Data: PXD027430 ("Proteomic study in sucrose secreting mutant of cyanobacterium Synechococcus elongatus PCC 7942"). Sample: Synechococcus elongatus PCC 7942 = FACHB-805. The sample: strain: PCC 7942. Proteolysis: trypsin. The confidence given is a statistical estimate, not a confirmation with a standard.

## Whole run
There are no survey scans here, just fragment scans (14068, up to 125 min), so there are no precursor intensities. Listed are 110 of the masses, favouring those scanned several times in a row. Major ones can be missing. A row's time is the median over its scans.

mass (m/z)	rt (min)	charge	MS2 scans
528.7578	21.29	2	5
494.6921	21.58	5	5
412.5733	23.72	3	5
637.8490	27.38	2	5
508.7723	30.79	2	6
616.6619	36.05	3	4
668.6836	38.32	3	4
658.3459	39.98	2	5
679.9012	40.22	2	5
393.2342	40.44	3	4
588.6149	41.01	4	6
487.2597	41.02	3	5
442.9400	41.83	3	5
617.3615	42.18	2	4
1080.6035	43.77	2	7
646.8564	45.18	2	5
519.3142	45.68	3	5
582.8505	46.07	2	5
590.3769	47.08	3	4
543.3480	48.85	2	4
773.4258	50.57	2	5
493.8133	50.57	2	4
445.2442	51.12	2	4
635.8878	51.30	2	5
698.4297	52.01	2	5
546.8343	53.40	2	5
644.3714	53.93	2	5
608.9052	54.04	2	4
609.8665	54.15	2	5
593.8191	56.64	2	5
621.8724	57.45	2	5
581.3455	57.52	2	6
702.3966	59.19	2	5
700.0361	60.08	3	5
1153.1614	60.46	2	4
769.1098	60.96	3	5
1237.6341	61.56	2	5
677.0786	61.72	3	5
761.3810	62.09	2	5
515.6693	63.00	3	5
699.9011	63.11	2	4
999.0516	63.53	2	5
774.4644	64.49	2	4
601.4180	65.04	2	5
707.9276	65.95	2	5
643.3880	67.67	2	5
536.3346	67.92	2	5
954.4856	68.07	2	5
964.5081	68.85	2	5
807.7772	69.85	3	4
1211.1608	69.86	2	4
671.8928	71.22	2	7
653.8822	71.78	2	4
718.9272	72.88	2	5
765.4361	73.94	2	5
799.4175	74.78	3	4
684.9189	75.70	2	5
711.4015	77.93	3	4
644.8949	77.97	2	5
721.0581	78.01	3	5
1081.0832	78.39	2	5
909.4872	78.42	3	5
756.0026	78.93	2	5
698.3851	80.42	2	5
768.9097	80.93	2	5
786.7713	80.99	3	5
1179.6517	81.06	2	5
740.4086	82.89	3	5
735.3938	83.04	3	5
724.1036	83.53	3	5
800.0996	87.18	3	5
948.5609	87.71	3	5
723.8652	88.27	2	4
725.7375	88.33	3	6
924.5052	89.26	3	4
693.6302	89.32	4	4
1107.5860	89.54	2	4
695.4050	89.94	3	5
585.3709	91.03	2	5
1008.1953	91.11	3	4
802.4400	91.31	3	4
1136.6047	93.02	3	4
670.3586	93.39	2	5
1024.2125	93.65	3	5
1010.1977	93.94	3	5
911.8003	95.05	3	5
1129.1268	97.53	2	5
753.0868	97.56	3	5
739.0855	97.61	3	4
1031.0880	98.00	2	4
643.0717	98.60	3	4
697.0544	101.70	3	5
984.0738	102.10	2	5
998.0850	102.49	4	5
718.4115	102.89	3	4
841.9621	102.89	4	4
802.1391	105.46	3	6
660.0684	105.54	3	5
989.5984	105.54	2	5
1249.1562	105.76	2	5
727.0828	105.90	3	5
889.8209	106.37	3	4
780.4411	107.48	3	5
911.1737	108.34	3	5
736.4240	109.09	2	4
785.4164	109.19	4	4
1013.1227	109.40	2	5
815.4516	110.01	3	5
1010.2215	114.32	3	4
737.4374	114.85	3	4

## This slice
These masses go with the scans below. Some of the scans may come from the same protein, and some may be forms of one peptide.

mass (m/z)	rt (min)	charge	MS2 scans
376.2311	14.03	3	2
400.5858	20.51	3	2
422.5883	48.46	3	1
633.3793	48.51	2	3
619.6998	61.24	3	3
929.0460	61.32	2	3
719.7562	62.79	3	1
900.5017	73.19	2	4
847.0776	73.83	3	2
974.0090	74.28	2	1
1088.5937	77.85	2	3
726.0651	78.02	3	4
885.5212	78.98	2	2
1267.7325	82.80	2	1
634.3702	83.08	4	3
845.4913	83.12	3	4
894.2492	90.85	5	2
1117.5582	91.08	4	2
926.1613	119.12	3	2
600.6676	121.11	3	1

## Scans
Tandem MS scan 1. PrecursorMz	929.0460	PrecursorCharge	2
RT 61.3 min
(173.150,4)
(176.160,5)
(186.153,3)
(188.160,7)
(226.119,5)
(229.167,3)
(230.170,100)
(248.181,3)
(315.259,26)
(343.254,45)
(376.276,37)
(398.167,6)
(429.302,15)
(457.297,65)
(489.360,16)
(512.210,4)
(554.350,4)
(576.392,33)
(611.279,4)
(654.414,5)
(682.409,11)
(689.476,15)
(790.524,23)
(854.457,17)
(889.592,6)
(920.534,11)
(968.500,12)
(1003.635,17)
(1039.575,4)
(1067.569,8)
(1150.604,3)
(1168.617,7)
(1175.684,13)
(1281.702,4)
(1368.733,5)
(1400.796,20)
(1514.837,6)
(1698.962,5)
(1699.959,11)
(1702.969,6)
Ion assignments: y1 +K[TMT6plex] (376.276); y2 +L (489.360); y3 +S (576.392); y4 +L (689.476); y5 +T (790.524); y6 +V (889.592); y7 +N (1003.635); y9 +GD (1175.684); y11 +PQ (1400.796); y12 +N (1514.837); b1 +[TMT6plex]-L (343.254); b2 +N (457.297); b3 +P (554.350); b4 +Q (682.409); b6 +GD (854.457); b7 +N (968.500); b8 +V (1067.569); b9 +T (1168.617); b10 +L (1281.702); b11 +S (1368.733); b9-H2O (1150.604); a1 (315.259); a2 (429.302); a4 (654.414); a8 (1039.575); p-NH3^2+ (920.534); int(PQ) (226.119); int(PQGD) (398.167); int(PQGDN) (512.210); int(PQGDNV) (611.279); whole tag (230.170)
What it could be: {"[TMT6plex]-LNPQGDNVTLSLK[TMT6plex]": "firm, 99%"}

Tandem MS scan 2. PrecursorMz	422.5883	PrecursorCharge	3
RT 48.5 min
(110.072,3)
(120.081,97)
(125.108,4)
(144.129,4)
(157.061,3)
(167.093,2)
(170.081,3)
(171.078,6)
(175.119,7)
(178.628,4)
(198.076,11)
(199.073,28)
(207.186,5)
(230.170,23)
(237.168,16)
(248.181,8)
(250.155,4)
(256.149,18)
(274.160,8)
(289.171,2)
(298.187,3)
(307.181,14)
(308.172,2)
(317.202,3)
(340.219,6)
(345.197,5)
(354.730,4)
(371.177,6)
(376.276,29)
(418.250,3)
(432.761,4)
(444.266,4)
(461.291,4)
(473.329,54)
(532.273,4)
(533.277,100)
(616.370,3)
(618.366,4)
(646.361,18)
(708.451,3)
Ion assignments: y1 +K[TMT6plex] (376.276); y2 +P (473.329); y2^2+ (237.168); b1 +[TMT6plex]-S (317.202); b2 +T (418.250); b3 +D (533.277); b4 +I (646.361); a4 (618.366); imm(F) (120.081); whole tag (230.170)
What it could be: {"[TMT6plex]-STDIFPK[TMT6plex]": "firm, 99%"}

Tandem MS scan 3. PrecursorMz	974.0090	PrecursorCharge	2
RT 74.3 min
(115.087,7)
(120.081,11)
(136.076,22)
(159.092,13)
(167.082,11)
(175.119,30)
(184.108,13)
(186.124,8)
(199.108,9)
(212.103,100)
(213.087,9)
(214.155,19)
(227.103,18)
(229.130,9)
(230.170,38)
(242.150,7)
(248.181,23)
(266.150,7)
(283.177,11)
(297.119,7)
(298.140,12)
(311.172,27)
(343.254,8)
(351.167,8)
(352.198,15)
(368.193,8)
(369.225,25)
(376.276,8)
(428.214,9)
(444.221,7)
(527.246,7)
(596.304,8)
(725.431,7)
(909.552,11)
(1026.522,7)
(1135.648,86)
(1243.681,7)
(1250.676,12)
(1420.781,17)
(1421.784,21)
Ion assignments: y1 +R (175.119); y3 +PP (369.225); y7 (725.431); y9 +AL (909.552); y11 +PE (1135.648); y12 +D (1250.676); y14 +GL (1420.781); b5 (527.246); y3-NH3 (352.198); int(PEA) (298.140); int(PNV) (311.172); int(PNVG) (368.193); int(PNVGLD) (596.304); y14 13C (1421.784)
What it could be: {"TDPNVGLDPEALALATPPR": "good, 90%"}

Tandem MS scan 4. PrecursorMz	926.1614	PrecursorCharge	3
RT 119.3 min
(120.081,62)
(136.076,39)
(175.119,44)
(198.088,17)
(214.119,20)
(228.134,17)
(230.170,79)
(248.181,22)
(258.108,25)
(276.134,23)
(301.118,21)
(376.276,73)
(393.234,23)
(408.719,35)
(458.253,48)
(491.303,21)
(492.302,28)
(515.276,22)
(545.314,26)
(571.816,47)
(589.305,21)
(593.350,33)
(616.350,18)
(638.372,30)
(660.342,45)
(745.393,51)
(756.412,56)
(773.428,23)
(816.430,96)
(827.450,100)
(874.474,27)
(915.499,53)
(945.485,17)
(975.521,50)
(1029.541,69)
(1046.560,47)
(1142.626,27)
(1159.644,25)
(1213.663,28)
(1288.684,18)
Ion assignments: y1 +R (175.119); y5 (589.305); y6 +A (660.342); y7 +I (773.428); y8 +T (874.474); y9 +T (975.521); y10 +A (1046.560); y11 +L (1159.644); y12 +E (1288.684); b3 +[TMT6plex]-SLD (545.314); b4 +A (616.350); b5 +E (745.393); b6 +A (816.430); b7 +V (915.499); b8 +N (1029.541); b9 +L (1142.626); b10 +A (1213.663); y11-NH3^2+ (571.816); int(VN) (214.119); int(NL) (228.134); int(QE) (258.108); int(FQ) (276.134); imm(F) (120.081); whole tag (230.170)
What it could be: {"[TMT6plex]-SLDAEAVNLAFQELATTIAQQTGR": "firm, 99%"}

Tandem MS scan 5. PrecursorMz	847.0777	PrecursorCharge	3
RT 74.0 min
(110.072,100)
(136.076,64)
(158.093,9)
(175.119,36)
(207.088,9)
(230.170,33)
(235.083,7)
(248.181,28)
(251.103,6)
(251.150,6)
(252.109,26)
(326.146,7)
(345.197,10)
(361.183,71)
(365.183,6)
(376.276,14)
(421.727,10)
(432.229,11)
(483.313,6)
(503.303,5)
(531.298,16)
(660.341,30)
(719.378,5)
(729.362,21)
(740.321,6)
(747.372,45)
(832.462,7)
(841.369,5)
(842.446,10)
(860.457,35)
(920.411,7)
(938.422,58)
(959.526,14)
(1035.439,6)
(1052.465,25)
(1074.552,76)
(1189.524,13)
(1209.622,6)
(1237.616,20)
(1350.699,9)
Ion assignments: y1 +R (175.119); y3 +GE (361.183); y6 +TYD (740.321); y7 +T (841.369); y8 +P (938.422); y9 +N (1052.465); y10 +H (1189.524); b1 +[TMT6plex]-D (345.197); b2 +S (432.229); b3 +V (531.298); b4 +E (660.341); b5 +S (747.372); b6 +L (860.457); b7 +V (959.526); b8 +D (1074.552); b9 +Y (1237.616); b10 +L (1350.699); y1-NH3 (158.093); y8-H2O (920.411); y9-NH3 (1035.439); b5-H2O (729.362); b6-H2O (842.446); a3 (503.303); a5 (719.378); a6 (832.462); a9 (1209.622); int(LH) (251.150); int(HN) (252.109); imm(H) (110.072); imm(Y) (136.076); whole tag (230.170)
What it could be: {"[TMT6plex]-DSVESLVDYLHNPTTYDGER": "firm, 99%"}

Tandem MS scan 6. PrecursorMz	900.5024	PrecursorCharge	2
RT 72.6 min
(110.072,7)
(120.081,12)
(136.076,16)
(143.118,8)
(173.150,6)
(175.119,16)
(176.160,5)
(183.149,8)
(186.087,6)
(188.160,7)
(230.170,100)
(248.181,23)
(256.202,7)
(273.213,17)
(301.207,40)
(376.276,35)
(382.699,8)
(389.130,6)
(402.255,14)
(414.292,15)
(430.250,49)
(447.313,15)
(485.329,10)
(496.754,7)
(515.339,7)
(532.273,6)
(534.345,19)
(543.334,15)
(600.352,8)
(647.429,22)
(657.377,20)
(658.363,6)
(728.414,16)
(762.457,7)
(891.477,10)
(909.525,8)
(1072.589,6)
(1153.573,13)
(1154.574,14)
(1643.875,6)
Ion assignments: y1 +K[TMT6plex] (376.276); y2 +A (447.313); y3 +S (534.345); y4 +I (647.429); y5 +D (762.457); y6 +F (909.525); y7 +Y (1072.589); b1 +[TMT6plex]-A (301.207); b2 +E (430.250); b3 +I (543.334); b4 +N (657.377); b5 +A (728.414); b6 +Y (891.477); b8 +FD (1153.573); a1 (273.213); a2 (402.255); a3 (515.339); int(NA) (186.087); imm(F) (120.081); imm(Y) (136.076); whole tag (230.170); b8 13C (1154.574)
What it could be: {"[TMT6plex]-AEINAYFDISAK[TMT6plex]": "firm, 99%"}

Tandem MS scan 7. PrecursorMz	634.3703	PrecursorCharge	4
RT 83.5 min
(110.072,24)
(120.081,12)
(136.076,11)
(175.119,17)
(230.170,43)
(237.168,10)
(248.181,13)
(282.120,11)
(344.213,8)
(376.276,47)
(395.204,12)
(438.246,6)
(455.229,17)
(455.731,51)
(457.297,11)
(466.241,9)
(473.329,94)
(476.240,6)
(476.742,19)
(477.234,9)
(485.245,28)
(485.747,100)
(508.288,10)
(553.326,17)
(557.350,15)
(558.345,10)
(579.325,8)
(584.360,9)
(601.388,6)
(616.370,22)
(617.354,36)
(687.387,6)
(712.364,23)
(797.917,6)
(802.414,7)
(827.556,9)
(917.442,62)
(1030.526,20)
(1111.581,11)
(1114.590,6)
Ion assignments: y1 +K[TMT6plex] (376.276); y2 +P (473.329); y2^2+ (237.168); y3 +Q (601.388); y5 +LL (827.556); b1 +[TMT6plex]-N (344.213); b2 +L (457.297); b3 +T (558.345); b4 +E (687.387); b5 +D (802.414); b6 +D (917.442); b7 +L (1030.526); b13^2+ (797.917); y3-NH3 (584.360); b8-H2O (1111.581); int(SGH) (282.120); int(ISGH) (395.204); imm(H) (110.072); whole tag (230.170)
What it could be: {"[TMT6plex]-NLTEDDLVAISGHILLQPK[TMT6plex]": "firm, 99%"}

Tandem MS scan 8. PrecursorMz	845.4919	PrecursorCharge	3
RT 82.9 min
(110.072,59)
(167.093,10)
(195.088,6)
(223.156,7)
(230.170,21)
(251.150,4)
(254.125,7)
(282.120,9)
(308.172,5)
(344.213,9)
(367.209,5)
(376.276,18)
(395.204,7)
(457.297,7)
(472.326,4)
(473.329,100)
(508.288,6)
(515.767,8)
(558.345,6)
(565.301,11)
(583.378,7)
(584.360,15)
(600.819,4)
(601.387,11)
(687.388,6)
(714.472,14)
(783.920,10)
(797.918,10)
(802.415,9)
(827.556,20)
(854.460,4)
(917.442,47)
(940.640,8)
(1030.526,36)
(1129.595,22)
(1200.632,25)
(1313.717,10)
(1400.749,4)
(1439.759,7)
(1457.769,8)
The same neutral mass as scan 7, in a different charge state. Shared peaks include that scan's b5, b6, b7, b13^2+, y1, y2, y3 and y5.
Ion assignments: y1 +K[TMT6plex] (376.276); y2 +P (473.329); y3 +Q (601.387); y4 +L (714.472); y5 +L (827.556); y6 +I (940.640); b1 +[TMT6plex]-N (344.213); b2 +L (457.297); b3 +T (558.345); b4 +E (687.388); b5 +D (802.415); b6 +D (917.442); b7 +L (1030.526); b8 +V (1129.595); b9 +A (1200.632); b10 +I (1313.717); b11 +S (1400.749); b12 +G (1457.769); b13^2+ +H (797.918); b14^2+ +I (854.460); y3-H2O (583.378); y3-NH3 (584.360); b12-H2O (1439.759); int(GH-CO) (167.093); int(GH) (195.088); int(HI-CO) (223.156); int(HI) (251.150); int(SGH) (282.120); int(GHI) (308.172); int(ISGH) (395.204); imm(H) (110.072); whole tag (230.170)
What it could be: {"[TMT6plex]-NLTEDDLVAISGHILLQPK[TMT6plex]": "firm, 99%"}

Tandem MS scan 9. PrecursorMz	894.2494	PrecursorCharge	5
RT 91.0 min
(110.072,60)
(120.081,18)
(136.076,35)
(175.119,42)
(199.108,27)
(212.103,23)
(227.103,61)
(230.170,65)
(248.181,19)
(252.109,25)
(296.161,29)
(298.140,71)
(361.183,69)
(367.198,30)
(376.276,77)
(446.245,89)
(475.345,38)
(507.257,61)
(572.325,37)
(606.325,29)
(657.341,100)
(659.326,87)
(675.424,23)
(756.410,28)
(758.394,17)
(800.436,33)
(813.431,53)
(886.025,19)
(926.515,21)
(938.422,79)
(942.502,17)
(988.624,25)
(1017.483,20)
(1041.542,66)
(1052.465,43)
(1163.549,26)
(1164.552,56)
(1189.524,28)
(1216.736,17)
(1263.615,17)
Compared with scan 5, this peptide measures about 1928.00 Da heavier. Shared peaks include that scan's y1, y3, y8, y9 and y10.
Ion assignments: y1 +R (175.119); y3 +GE (361.183); y8 (938.422); y9 +N (1052.465); y10 +H (1189.524); b2 +[TMT6plex]-TD (446.245); b4 +PN (657.341); b5 +V (756.410); b6 +G (813.431); b7 +L (926.515); b8 +D (1041.542); int(TP) (199.108); int(PN) (212.103); int(PE) (227.103); int(HN) (252.109); int(TPP) (296.161); int(PEA) (298.140); int(ATPP) (367.198); imm(H) (110.072); imm(Y) (136.076); whole tag (230.170)
What it could be: {"[TMT6plex]-TDPNVGLDPEALALATPPRDSVESLVDYLHNPTTYDGER": "good, 90%"}
Likely also present: [TMT6plex]-NLDLDSIIAEVK[TMT6plex] (2+, m/z 894.53): y1 (376.276); y2 (475.345); b3 (572.325); y4 (675.424); b5 (800.436); y7 (988.624); y9 (1216.736)

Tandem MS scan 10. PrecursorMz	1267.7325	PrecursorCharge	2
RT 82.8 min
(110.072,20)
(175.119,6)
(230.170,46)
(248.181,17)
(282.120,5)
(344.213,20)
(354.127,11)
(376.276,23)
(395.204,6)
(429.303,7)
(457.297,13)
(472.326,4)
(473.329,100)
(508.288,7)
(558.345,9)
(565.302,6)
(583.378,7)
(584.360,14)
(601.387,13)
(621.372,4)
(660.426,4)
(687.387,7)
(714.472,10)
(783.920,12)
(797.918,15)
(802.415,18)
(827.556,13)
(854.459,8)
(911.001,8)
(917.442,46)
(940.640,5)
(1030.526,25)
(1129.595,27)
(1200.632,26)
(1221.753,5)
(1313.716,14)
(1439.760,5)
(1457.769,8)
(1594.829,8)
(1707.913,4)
Same neutral mass as scan 7, in a different charge state. The peaks in common include that scan's b5, b6, b7, b13^2+, y1, y2, y3 and y5.
Ion assignments: y1 +K[TMT6plex] (376.276); y2 +P (473.329); y3 +Q (601.387); y4 +L (714.472); y5 +L (827.556); y6 +I (940.640); y9 +SGH (1221.753); b1 +[TMT6plex]-N (344.213); b2 +L (457.297); b3 +T (558.345); b4 +E (687.387); b5 +D (802.415); b6 +D (917.442); b7 +L (1030.526); b8 +V (1129.595); b9 +A (1200.632); b10 +I (1313.716); b12 +SG (1457.769); b13 +H (1594.829); b13^2+ (797.918); b14 +I (1707.913); b14^2+ (854.459); b15^2+ +L (911.001); y3-H2O (583.378); y3-NH3 (584.360); b12-H2O (1439.760); a2 (429.303); int(SGH) (282.120); int(ISGH) (395.204); imm(H) (110.072); whole tag (230.170)
What it could be: {"[TMT6plex]-NLTEDDLVAISGHILLQPK[TMT6plex]": "firm, 99%"}

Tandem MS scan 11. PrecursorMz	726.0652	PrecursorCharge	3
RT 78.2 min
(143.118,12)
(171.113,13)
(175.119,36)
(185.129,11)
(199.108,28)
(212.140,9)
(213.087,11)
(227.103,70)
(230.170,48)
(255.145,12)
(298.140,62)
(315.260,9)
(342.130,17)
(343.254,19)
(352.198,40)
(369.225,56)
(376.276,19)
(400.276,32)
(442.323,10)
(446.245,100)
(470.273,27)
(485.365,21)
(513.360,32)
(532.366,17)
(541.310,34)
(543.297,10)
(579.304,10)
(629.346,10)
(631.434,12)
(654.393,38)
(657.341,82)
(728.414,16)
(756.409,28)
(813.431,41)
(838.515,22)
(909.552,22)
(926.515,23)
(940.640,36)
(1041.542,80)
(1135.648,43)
Against scan 3, the neutral mass is about 229.17 Da heavier. The peaks in common include scan 3's y1, y3, y9 and y11. Shifted by that mass: that scan's b5 to 756.409.
Ion assignments: y1 +R (175.119); y3 +PP (369.225); y4 +T (470.273); y5 +A (541.310); y6 +L (654.393); y8 +LA (838.515); y9 +A (909.552); y11 +PE (1135.648); b2 +[TMT6plex]-TD (446.245); b3 +P (543.297); b4 +N (657.341); b5 +V (756.409); b6 +G (813.431); b7 +L (926.515); b8 +D (1041.542); y2-NH3 (255.145); y3-NH3 (352.198); a4 (629.346); a5 (728.414); int(GL-CO) (143.118); int(GL) (171.113); int(AL) (185.129); int(TP) (199.108); int(DP) (213.087); int(PE) (227.103); int(PEA) (298.140); int(DPE) (342.130); whole tag (230.170)
What it could be: {"[TMT6plex]-TDPNVGLDPEALALATPPR": "firm, 99%"}
Likely also present: [TMT6plex]-LGIPVIVGVK[TMT6plex] (2+, m/z 727.00): y1 (376.276); b2 (400.276); b3 (513.360); y3 (532.366); y4 (631.434); y7 (940.640)

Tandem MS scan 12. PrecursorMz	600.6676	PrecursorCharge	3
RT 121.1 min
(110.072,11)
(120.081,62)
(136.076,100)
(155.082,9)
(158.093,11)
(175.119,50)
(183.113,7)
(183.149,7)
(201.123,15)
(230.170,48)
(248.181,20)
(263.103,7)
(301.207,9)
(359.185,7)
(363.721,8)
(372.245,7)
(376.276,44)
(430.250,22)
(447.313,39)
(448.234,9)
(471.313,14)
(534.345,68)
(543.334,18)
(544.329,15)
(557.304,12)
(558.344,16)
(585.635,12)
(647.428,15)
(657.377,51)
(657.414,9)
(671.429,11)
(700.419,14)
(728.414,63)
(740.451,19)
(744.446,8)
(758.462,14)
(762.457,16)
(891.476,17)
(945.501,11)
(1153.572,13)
The same neutral mass as scan 6, in a different charge state, but 48 min later. Recurring here: scan 6's b5, b6, b8, y1, y2, y3, y4 and y5.
Ion assignments: y1 +K[TMT6plex] (376.276); y2 +A (447.313); y3 +S (534.345); y4 +I (647.428); y5 +D (762.457); b1 +[TMT6plex]-A (301.207); b2 +E (430.250); b3 +I (543.334); b4 +N (657.377); b5 +A (728.414); b6 +Y (891.476); b8 +FD (1153.572); y5-H2O (744.446); a5 (700.419); int(IS-H2O) (183.113); int(IS) (201.123); int(FD) (263.103); imm(F) (120.081); imm(Y) (136.076); whole tag (230.170)
What it could be: {"[TMT6plex]-AEINAYFDISAK[TMT6plex]": "firm, 99%"}
Likely also present: [TMT6plex]-AAVSLSVSTVTPLGDR (3+, m/z 601.34): y1 (175.119); b2 (372.245); b3 (471.313); y5 (557.304); b4 (558.344); b5 (671.429); b6 (758.462); y9 (945.501)

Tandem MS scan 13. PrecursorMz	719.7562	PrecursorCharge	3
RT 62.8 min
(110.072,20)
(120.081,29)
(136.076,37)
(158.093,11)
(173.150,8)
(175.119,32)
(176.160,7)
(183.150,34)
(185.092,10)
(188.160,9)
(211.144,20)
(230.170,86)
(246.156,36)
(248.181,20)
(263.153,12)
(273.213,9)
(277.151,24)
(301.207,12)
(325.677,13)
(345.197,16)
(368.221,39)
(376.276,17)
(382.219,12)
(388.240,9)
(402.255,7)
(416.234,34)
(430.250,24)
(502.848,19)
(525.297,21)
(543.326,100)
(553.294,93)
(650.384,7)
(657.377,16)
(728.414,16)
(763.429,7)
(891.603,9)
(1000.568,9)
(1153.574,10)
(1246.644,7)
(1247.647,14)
Relative to scan 6, the neutral mass is about 357.26 Da heavier. Recurring here: scan 6's b1, b2, b4, b5, b8 and y1. Shifted by that mass: scan 6's y3 to 891.603 (y4 here).
Ion assignments: y1 +K[TMT6plex] (376.276); y4 +SAK[TMT6plex] (891.603); y5^2+ +I (502.848); b1 +[TMT6plex]-A (301.207); b2 +E (430.250); b4 +IN (657.377); b5 +A (728.414); b8 +YFD (1153.574); a1 (273.213); a2 (402.255); imm(F) (120.081); imm(Y) (136.076); whole tag (230.170)
What it could be: {"[TMT6plex]-AEINAYFDISAK[TMT6plex]K[TMT6plex]": "firm, 99%"}
Likely also present: [TMT6plex]-DAHPLFPSYQIDPIASR (3+, m/z 719.38): y1 (175.119); b2 (416.234); y5 (543.326); b3 (553.294); b5 (763.429); y11 (1246.644)

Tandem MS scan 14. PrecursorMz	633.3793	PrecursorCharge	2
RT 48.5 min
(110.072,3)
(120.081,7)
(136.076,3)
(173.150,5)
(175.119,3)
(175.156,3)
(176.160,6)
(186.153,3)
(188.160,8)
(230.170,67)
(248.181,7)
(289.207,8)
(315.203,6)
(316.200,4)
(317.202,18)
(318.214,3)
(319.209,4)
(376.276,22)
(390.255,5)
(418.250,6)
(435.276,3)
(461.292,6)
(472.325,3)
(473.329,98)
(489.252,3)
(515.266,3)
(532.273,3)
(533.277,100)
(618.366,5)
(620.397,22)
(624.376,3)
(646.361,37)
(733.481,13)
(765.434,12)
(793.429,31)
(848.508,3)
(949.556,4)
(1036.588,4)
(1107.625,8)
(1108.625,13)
The same neutral mass as scan 2, at another charge and at about the same time. The peaks in common include that scan's b1, b2, b3, b4, y1 and y2.
Ion assignments: y1 +K[TMT6plex] (376.276); y2 +P (473.329); y3 +F (620.397); y4 +I (733.481); y5 +D (848.508); y6 +T (949.556); b1 +[TMT6plex]-S (317.202); b2 +T (418.250); b3 +D (533.277); b4 +I (646.361); b5 +F (793.429); b3-H2O (515.266); a1 (289.207); a2 (390.255); a4 (618.366); a5 (765.434); p-H2O^2+ (624.376); imm(F) (120.081); whole tag (230.170)
What it could be: {"[TMT6plex]-STDIFPK[TMT6plex]": "firm, 99%"}

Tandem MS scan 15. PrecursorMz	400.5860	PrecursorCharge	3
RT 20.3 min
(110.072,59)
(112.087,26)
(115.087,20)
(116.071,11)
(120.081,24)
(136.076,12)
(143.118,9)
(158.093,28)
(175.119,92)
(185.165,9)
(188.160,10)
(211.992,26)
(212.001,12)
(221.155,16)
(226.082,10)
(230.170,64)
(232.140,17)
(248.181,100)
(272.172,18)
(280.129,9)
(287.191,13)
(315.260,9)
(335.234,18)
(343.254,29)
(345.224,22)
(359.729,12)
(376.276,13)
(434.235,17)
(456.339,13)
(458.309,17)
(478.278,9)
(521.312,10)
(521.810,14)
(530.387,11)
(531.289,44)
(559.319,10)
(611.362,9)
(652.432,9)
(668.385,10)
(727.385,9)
Ion assignments: y1 +R (175.119); y2 +G (232.140); y4 +TT (434.235); y5 +P (531.289); b1 +[TMT6plex]-L (343.254); b2 +L (456.339); b4^2+ +GR (335.234); y1-NH3 (158.093); y7-NH3 (727.385); b4-NH3 (652.432); a1 (315.260); imm(R-NH3) (112.087); whole tag (230.170)
What it could be: {"[TMT6plex]-LLGRPTTGR": "firm, 99%"}

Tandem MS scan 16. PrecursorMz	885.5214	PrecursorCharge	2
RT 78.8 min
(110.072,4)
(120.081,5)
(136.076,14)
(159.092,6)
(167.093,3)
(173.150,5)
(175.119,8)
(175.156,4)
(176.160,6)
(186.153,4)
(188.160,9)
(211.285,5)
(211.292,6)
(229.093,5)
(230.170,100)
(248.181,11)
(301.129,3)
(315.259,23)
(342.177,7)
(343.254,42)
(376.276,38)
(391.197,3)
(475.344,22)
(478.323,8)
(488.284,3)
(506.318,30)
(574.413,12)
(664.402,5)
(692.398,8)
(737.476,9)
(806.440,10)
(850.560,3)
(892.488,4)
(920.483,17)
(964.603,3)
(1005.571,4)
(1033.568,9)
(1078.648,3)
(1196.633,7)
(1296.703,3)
Ion assignments: y1 +K[TMT6plex] (376.276); y2 +V (475.344); y3 +V (574.413); y4 +Y (737.476); y5 +L (850.560); y6 +N (964.603); y7 +N (1078.648); b1 +[TMT6plex]-L (343.254); b2 +Y (506.318); b3 +W (692.398); b4 +N (806.440); b5 +N (920.483); b6 +L (1033.568); b7 +Y (1196.633); a1 (315.259); a2 (478.323); a3 (664.402); a5 (892.488); a6 (1005.571); int(NN) (229.093); int(WN) (301.129); int(NNL) (342.177); int(NLY) (391.197); imm(Y) (136.076); imm(W) (159.092); whole tag (230.170)
What it could be: {"[TMT6plex]-LYWNNLYVVK[TMT6plex]": "firm, 99%"}

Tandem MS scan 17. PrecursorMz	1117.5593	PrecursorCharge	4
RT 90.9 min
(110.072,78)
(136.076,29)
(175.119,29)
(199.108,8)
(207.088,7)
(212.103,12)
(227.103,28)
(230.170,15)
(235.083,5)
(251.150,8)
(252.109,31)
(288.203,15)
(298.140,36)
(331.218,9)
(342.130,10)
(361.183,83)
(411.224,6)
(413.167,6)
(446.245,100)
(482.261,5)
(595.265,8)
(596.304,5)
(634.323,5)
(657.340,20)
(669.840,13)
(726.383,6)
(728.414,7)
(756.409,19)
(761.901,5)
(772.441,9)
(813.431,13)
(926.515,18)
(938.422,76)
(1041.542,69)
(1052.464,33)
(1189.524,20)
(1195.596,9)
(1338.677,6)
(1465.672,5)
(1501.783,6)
Same neutral mass as scan 9, at another charge and at about the same time. Recurring here: that scan's b6, b7, b8, y1, y3, y8, y9 and y10.
Ion assignments: y1 +R (175.119); y3 +GE (361.183); y8 (938.422); y9 +N (1052.464); y10 +H (1189.524); y10^2+ (595.265); y12 +YL (1465.672); b1 +[TMT6plex]-T (331.218); b2 +D (446.245); b4 +PN (657.340); b5 +V (756.409); b6 +G (813.431); b7 +L (926.515); b8 +D (1041.542); b11 +PEA (1338.677); b27^2+ (1501.783); a5 (728.414); int(TP) (199.108); int(PN) (212.103); int(PE) (227.103); int(LH) (251.150); int(HN) (252.109); int(PEA) (298.140); int(DPE) (342.130); int(PEAL) (411.224); int(DPEA) (413.167); int(PEALA) (482.261); int(PNVGLD) (596.304); imm(H) (110.072); imm(Y) (136.076); whole tag (230.170)
What it could be: {"[TMT6plex]-TDPNVGLDPEALALATPPRDSVESLVDYLHNPTTYDGER": "good, 90%"}

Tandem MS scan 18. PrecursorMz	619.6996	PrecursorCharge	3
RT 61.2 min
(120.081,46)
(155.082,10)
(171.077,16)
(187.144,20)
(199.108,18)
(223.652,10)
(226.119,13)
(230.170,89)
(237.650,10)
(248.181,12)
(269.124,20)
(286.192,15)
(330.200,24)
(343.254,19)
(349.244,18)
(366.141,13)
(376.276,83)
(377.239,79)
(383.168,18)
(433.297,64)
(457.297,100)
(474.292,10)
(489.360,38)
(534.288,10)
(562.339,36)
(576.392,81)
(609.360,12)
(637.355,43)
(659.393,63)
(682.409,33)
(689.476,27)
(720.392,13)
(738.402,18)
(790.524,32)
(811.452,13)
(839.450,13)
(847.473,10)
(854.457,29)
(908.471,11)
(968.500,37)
The same neutral mass as scan 1, at another charge and at about the same time. Recurring here: that scan's b4, b6, b7, y1, y2, y3, y4 and y5.
Ion assignments: y1 +K[TMT6plex] (376.276); y2 +L (489.360); y3 +S (576.392); y4 +L (689.476); y5 +T (790.524); b1 +[TMT6plex]-L (343.254); b2 +N (457.297); b4 +PQ (682.409); b6 +GD (854.457); b7 +N (968.500); whole tag (230.170)
What it could be: {"[TMT6plex]-LNPQGDNVTLSLK[TMT6plex]": "firm, 99%"}
Likely also present: [TMT6plex]-FPYTTSTPGNNFASTPEGK[TMT6plex] (4+, m/z 619.32): y2 (433.297); b2 (474.292); y3 (562.339); b3 (637.355); y4 (659.393); b4 (738.402); b5 (839.450); y6 (847.473)

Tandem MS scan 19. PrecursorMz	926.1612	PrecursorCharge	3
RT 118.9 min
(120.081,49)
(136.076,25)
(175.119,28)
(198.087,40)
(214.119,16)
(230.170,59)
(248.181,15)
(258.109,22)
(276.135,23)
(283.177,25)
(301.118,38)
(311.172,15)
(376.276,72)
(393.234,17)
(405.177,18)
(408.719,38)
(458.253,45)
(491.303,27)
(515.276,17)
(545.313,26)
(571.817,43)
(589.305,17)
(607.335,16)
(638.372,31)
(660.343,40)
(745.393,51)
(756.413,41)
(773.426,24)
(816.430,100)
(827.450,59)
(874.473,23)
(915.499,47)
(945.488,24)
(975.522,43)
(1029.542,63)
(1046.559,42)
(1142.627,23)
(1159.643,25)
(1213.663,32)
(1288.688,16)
The same precursor as scan 4 and at about the same time. Shared peaks include scan 4's y5, y6, y7, y8, y9, y10, y11 and y12.
Ion assignments: y1 +R (175.119); y5 (589.305); y6 +A (660.343); y7 +I (773.426); y8 +T (874.473); y9 +T (975.522); y10 +A (1046.559); y11 +L (1159.643); y12 +E (1288.688); b3 +[TMT6plex]-SLD (545.313); b5 +AE (745.393); b6 +A (816.430); b7 +V (915.499); b8 +N (1029.542); b9 +L (1142.627); b10 +A (1213.663); y10-NH3^2+ (515.276); y11-NH3^2+ (571.817); int(VN) (214.119); int(QE) (258.109); int(FQ) (276.135); int(FQE) (405.177); imm(F) (120.081); whole tag (230.170)
What it could be: {"[TMT6plex]-SLDAEAVNLAFQELATTIAQQTGR": "firm, 99%"}

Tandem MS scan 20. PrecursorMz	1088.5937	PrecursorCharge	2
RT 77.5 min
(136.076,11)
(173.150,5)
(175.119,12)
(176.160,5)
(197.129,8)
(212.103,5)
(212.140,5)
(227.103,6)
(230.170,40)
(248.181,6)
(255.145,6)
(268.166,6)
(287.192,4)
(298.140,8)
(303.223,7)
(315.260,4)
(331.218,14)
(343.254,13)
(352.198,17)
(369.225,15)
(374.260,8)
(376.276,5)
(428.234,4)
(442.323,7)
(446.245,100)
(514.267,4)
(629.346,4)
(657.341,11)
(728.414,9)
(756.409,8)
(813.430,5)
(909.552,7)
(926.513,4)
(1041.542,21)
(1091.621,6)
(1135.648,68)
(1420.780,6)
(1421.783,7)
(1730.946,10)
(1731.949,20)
Same neutral mass as scan 11, at another charge. The peaks in common include that scan's b5, b6, b7, b8, y1, y3, y9 and y11.
Ion assignments: y1 +R (175.119); y3 +PP (369.225); y9 (909.552); y11 +PE (1135.648); y14 +GLD (1420.780); y17 +PNV (1730.946); b1 +[TMT6plex]-T (331.218); b2 +D (446.245); b4 +PN (657.341); b5 +V (756.409); b6 +G (813.430); b7 +L (926.513); b8 +D (1041.542); y2-NH3 (255.145); y3-NH3 (352.198); b2-H2O (428.234); a1 (303.223); a4 (629.346); a5 (728.414); int(PN) (212.103); int(PE) (227.103); int(PEA) (298.140); whole tag (230.170); y14 13C (1421.783); y17 13C (1731.949)
What it could be: {"[TMT6plex]-TDPNVGLDPEALALATPPR": "firm, 99%"}

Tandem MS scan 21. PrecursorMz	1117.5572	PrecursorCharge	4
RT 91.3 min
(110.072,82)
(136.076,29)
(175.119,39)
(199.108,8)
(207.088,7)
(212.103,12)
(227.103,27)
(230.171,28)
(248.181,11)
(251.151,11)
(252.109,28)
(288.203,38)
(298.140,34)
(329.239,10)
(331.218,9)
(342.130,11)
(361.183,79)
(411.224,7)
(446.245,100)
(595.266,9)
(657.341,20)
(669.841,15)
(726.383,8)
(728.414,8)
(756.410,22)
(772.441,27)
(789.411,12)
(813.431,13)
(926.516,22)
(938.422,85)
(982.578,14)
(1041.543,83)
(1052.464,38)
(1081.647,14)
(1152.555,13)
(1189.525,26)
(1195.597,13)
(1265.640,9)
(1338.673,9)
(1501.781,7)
Same precursor as scan 17 and at about the same time. Shared peaks include scan 17's b11, b27^2+, y1, y3, y8, y9, y10 and y10^2+.
Ion assignments: y1 +R (175.119); y3 +GE (361.183); y8 (938.422); y9 +N (1052.464); y10 +H (1189.525); y10^2+ (595.266); b1 +[TMT6plex]-T (331.218); b2 +D (446.245); b4 +PN (657.341); b5 +V (756.410); b6 +G (813.431); b7 +L (926.516); b8 +D (1041.543); b11 +PEA (1338.673); b27^2+ (1501.781); a5 (728.414); int(TP) (199.108); int(PN) (212.103); int(PE) (227.103); int(LH) (251.151); int(HN) (252.109); int(PEA) (298.140); int(DPE) (342.130); int(PEAL) (411.224); imm(H) (110.072); imm(Y) (136.076); whole tag (230.171)
What it could be: {"[TMT6plex]-TDPNVGLDPEALALATPPRDSVESLVDYLHNPTTYDGER": "good, 90%"}

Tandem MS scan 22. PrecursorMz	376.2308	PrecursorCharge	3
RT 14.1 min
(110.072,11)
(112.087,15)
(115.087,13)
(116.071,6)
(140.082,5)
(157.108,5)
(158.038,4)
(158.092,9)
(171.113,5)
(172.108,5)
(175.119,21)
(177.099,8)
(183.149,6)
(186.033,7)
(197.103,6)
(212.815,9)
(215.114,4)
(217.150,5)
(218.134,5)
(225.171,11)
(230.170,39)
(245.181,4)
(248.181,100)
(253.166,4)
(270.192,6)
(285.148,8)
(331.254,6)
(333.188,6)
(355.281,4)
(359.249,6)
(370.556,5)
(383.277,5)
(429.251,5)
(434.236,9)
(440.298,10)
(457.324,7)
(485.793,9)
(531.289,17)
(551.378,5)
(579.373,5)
Compared with scan 15, the neutral mass is about 73.07 Da lighter. The peaks in common include that scan's y1, y4 and y5. Shifted by that mass: that scan's b1 to 270.192 (b2 here), b2 to 383.277 (b3 here).
Ion assignments: y1 +R (175.119); y3 +TG (333.188); y4 +T (434.236); y5 +P (531.289); y8^2+ +LGR (429.251); y9^2+ +L (485.793); b2 +RL (270.192); b3 +L (383.277); b4 +G (440.298); y1-H2O (157.108); y1-NH3 (158.092); y2-NH3 (215.114); b2-NH3 (253.166); b5-NH3 (579.373); a3 (355.281); p-NH3^3+ (370.556); imm(R-NH3) (112.087)
What it could be: {"RLLGRPTTGR": "firm, 99%"}

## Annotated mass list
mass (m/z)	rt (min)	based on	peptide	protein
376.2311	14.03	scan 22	RLLGRPTTGR	apcE
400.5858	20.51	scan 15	[TMT6plex]-LLGRPTTGR	apcE
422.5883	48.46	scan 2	[TMT6plex]-STDIFPK[TMT6plex]	psbV
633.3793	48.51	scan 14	[TMT6plex]-STDIFPK[TMT6plex]	psbV
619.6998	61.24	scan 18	[TMT6plex]-LNPQGDNVTLSLK[TMT6plex]	psbV
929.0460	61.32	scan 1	[TMT6plex]-LNPQGDNVTLSLK[TMT6plex]	psbV
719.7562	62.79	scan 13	[TMT6plex]-AEINAYFDISAK[TMT6plex]K[TMT6plex]	apcE
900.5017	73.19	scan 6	[TMT6plex]-AEINAYFDISAK[TMT6plex]	apcE
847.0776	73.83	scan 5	[TMT6plex]-DSVESLVDYLHNPTTYDGER	psbV
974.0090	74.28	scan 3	TDPNVGLDPEALALATPPR	psbV
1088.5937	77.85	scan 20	[TMT6plex]-TDPNVGLDPEALALATPPR	psbV
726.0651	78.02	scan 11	[TMT6plex]-TDPNVGLDPEALALATPPR	psbV
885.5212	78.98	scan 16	[TMT6plex]-LYWNNLYVVK[TMT6plex]	apcE
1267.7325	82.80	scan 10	[TMT6plex]-NLTEDDLVAISGHILLQPK[TMT6plex]	psbV
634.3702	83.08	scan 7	[TMT6plex]-NLTEDDLVAISGHILLQPK[TMT6plex]	psbV
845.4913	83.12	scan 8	[TMT6plex]-NLTEDDLVAISGHILLQPK[TMT6plex]	psbV
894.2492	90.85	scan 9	[TMT6plex]-TDPNVGLDPEALALATPPRDSVESLVDYLHNPTTYDGER	psbV
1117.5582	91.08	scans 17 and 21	[TMT6plex]-TDPNVGLDPEALALATPPRDSVESLVDYLHNPTTYDGER	psbV
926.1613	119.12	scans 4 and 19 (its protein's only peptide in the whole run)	[TMT6plex]-SLDAEAVNLAFQELATTIAQQTGR	5-oxoprolinase (ATP-hydrolyzing) (Q31KJ9) (rests on one peptide)
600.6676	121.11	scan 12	[TMT6plex]-AEINAYFDISAK[TMT6plex]	apcE

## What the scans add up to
- Scans 1, 2, 3, 5, 7, 8, 9, 10, 11, 14, 17, 18, 20 and 21: 6 peptides of Photosystem II extrinsic protein V (psbV, Q31LM9). These scans cover residues 42-54, 78-116, 127-133 and 136-154 of its 167 residues.
- Scans 6, 12, 13, 15, 16 and 22: 5 peptides of Phycobiliprotein ApcE (apcE, P28035). These scans cover residues 597-606 and 614-636 of its 705 residues.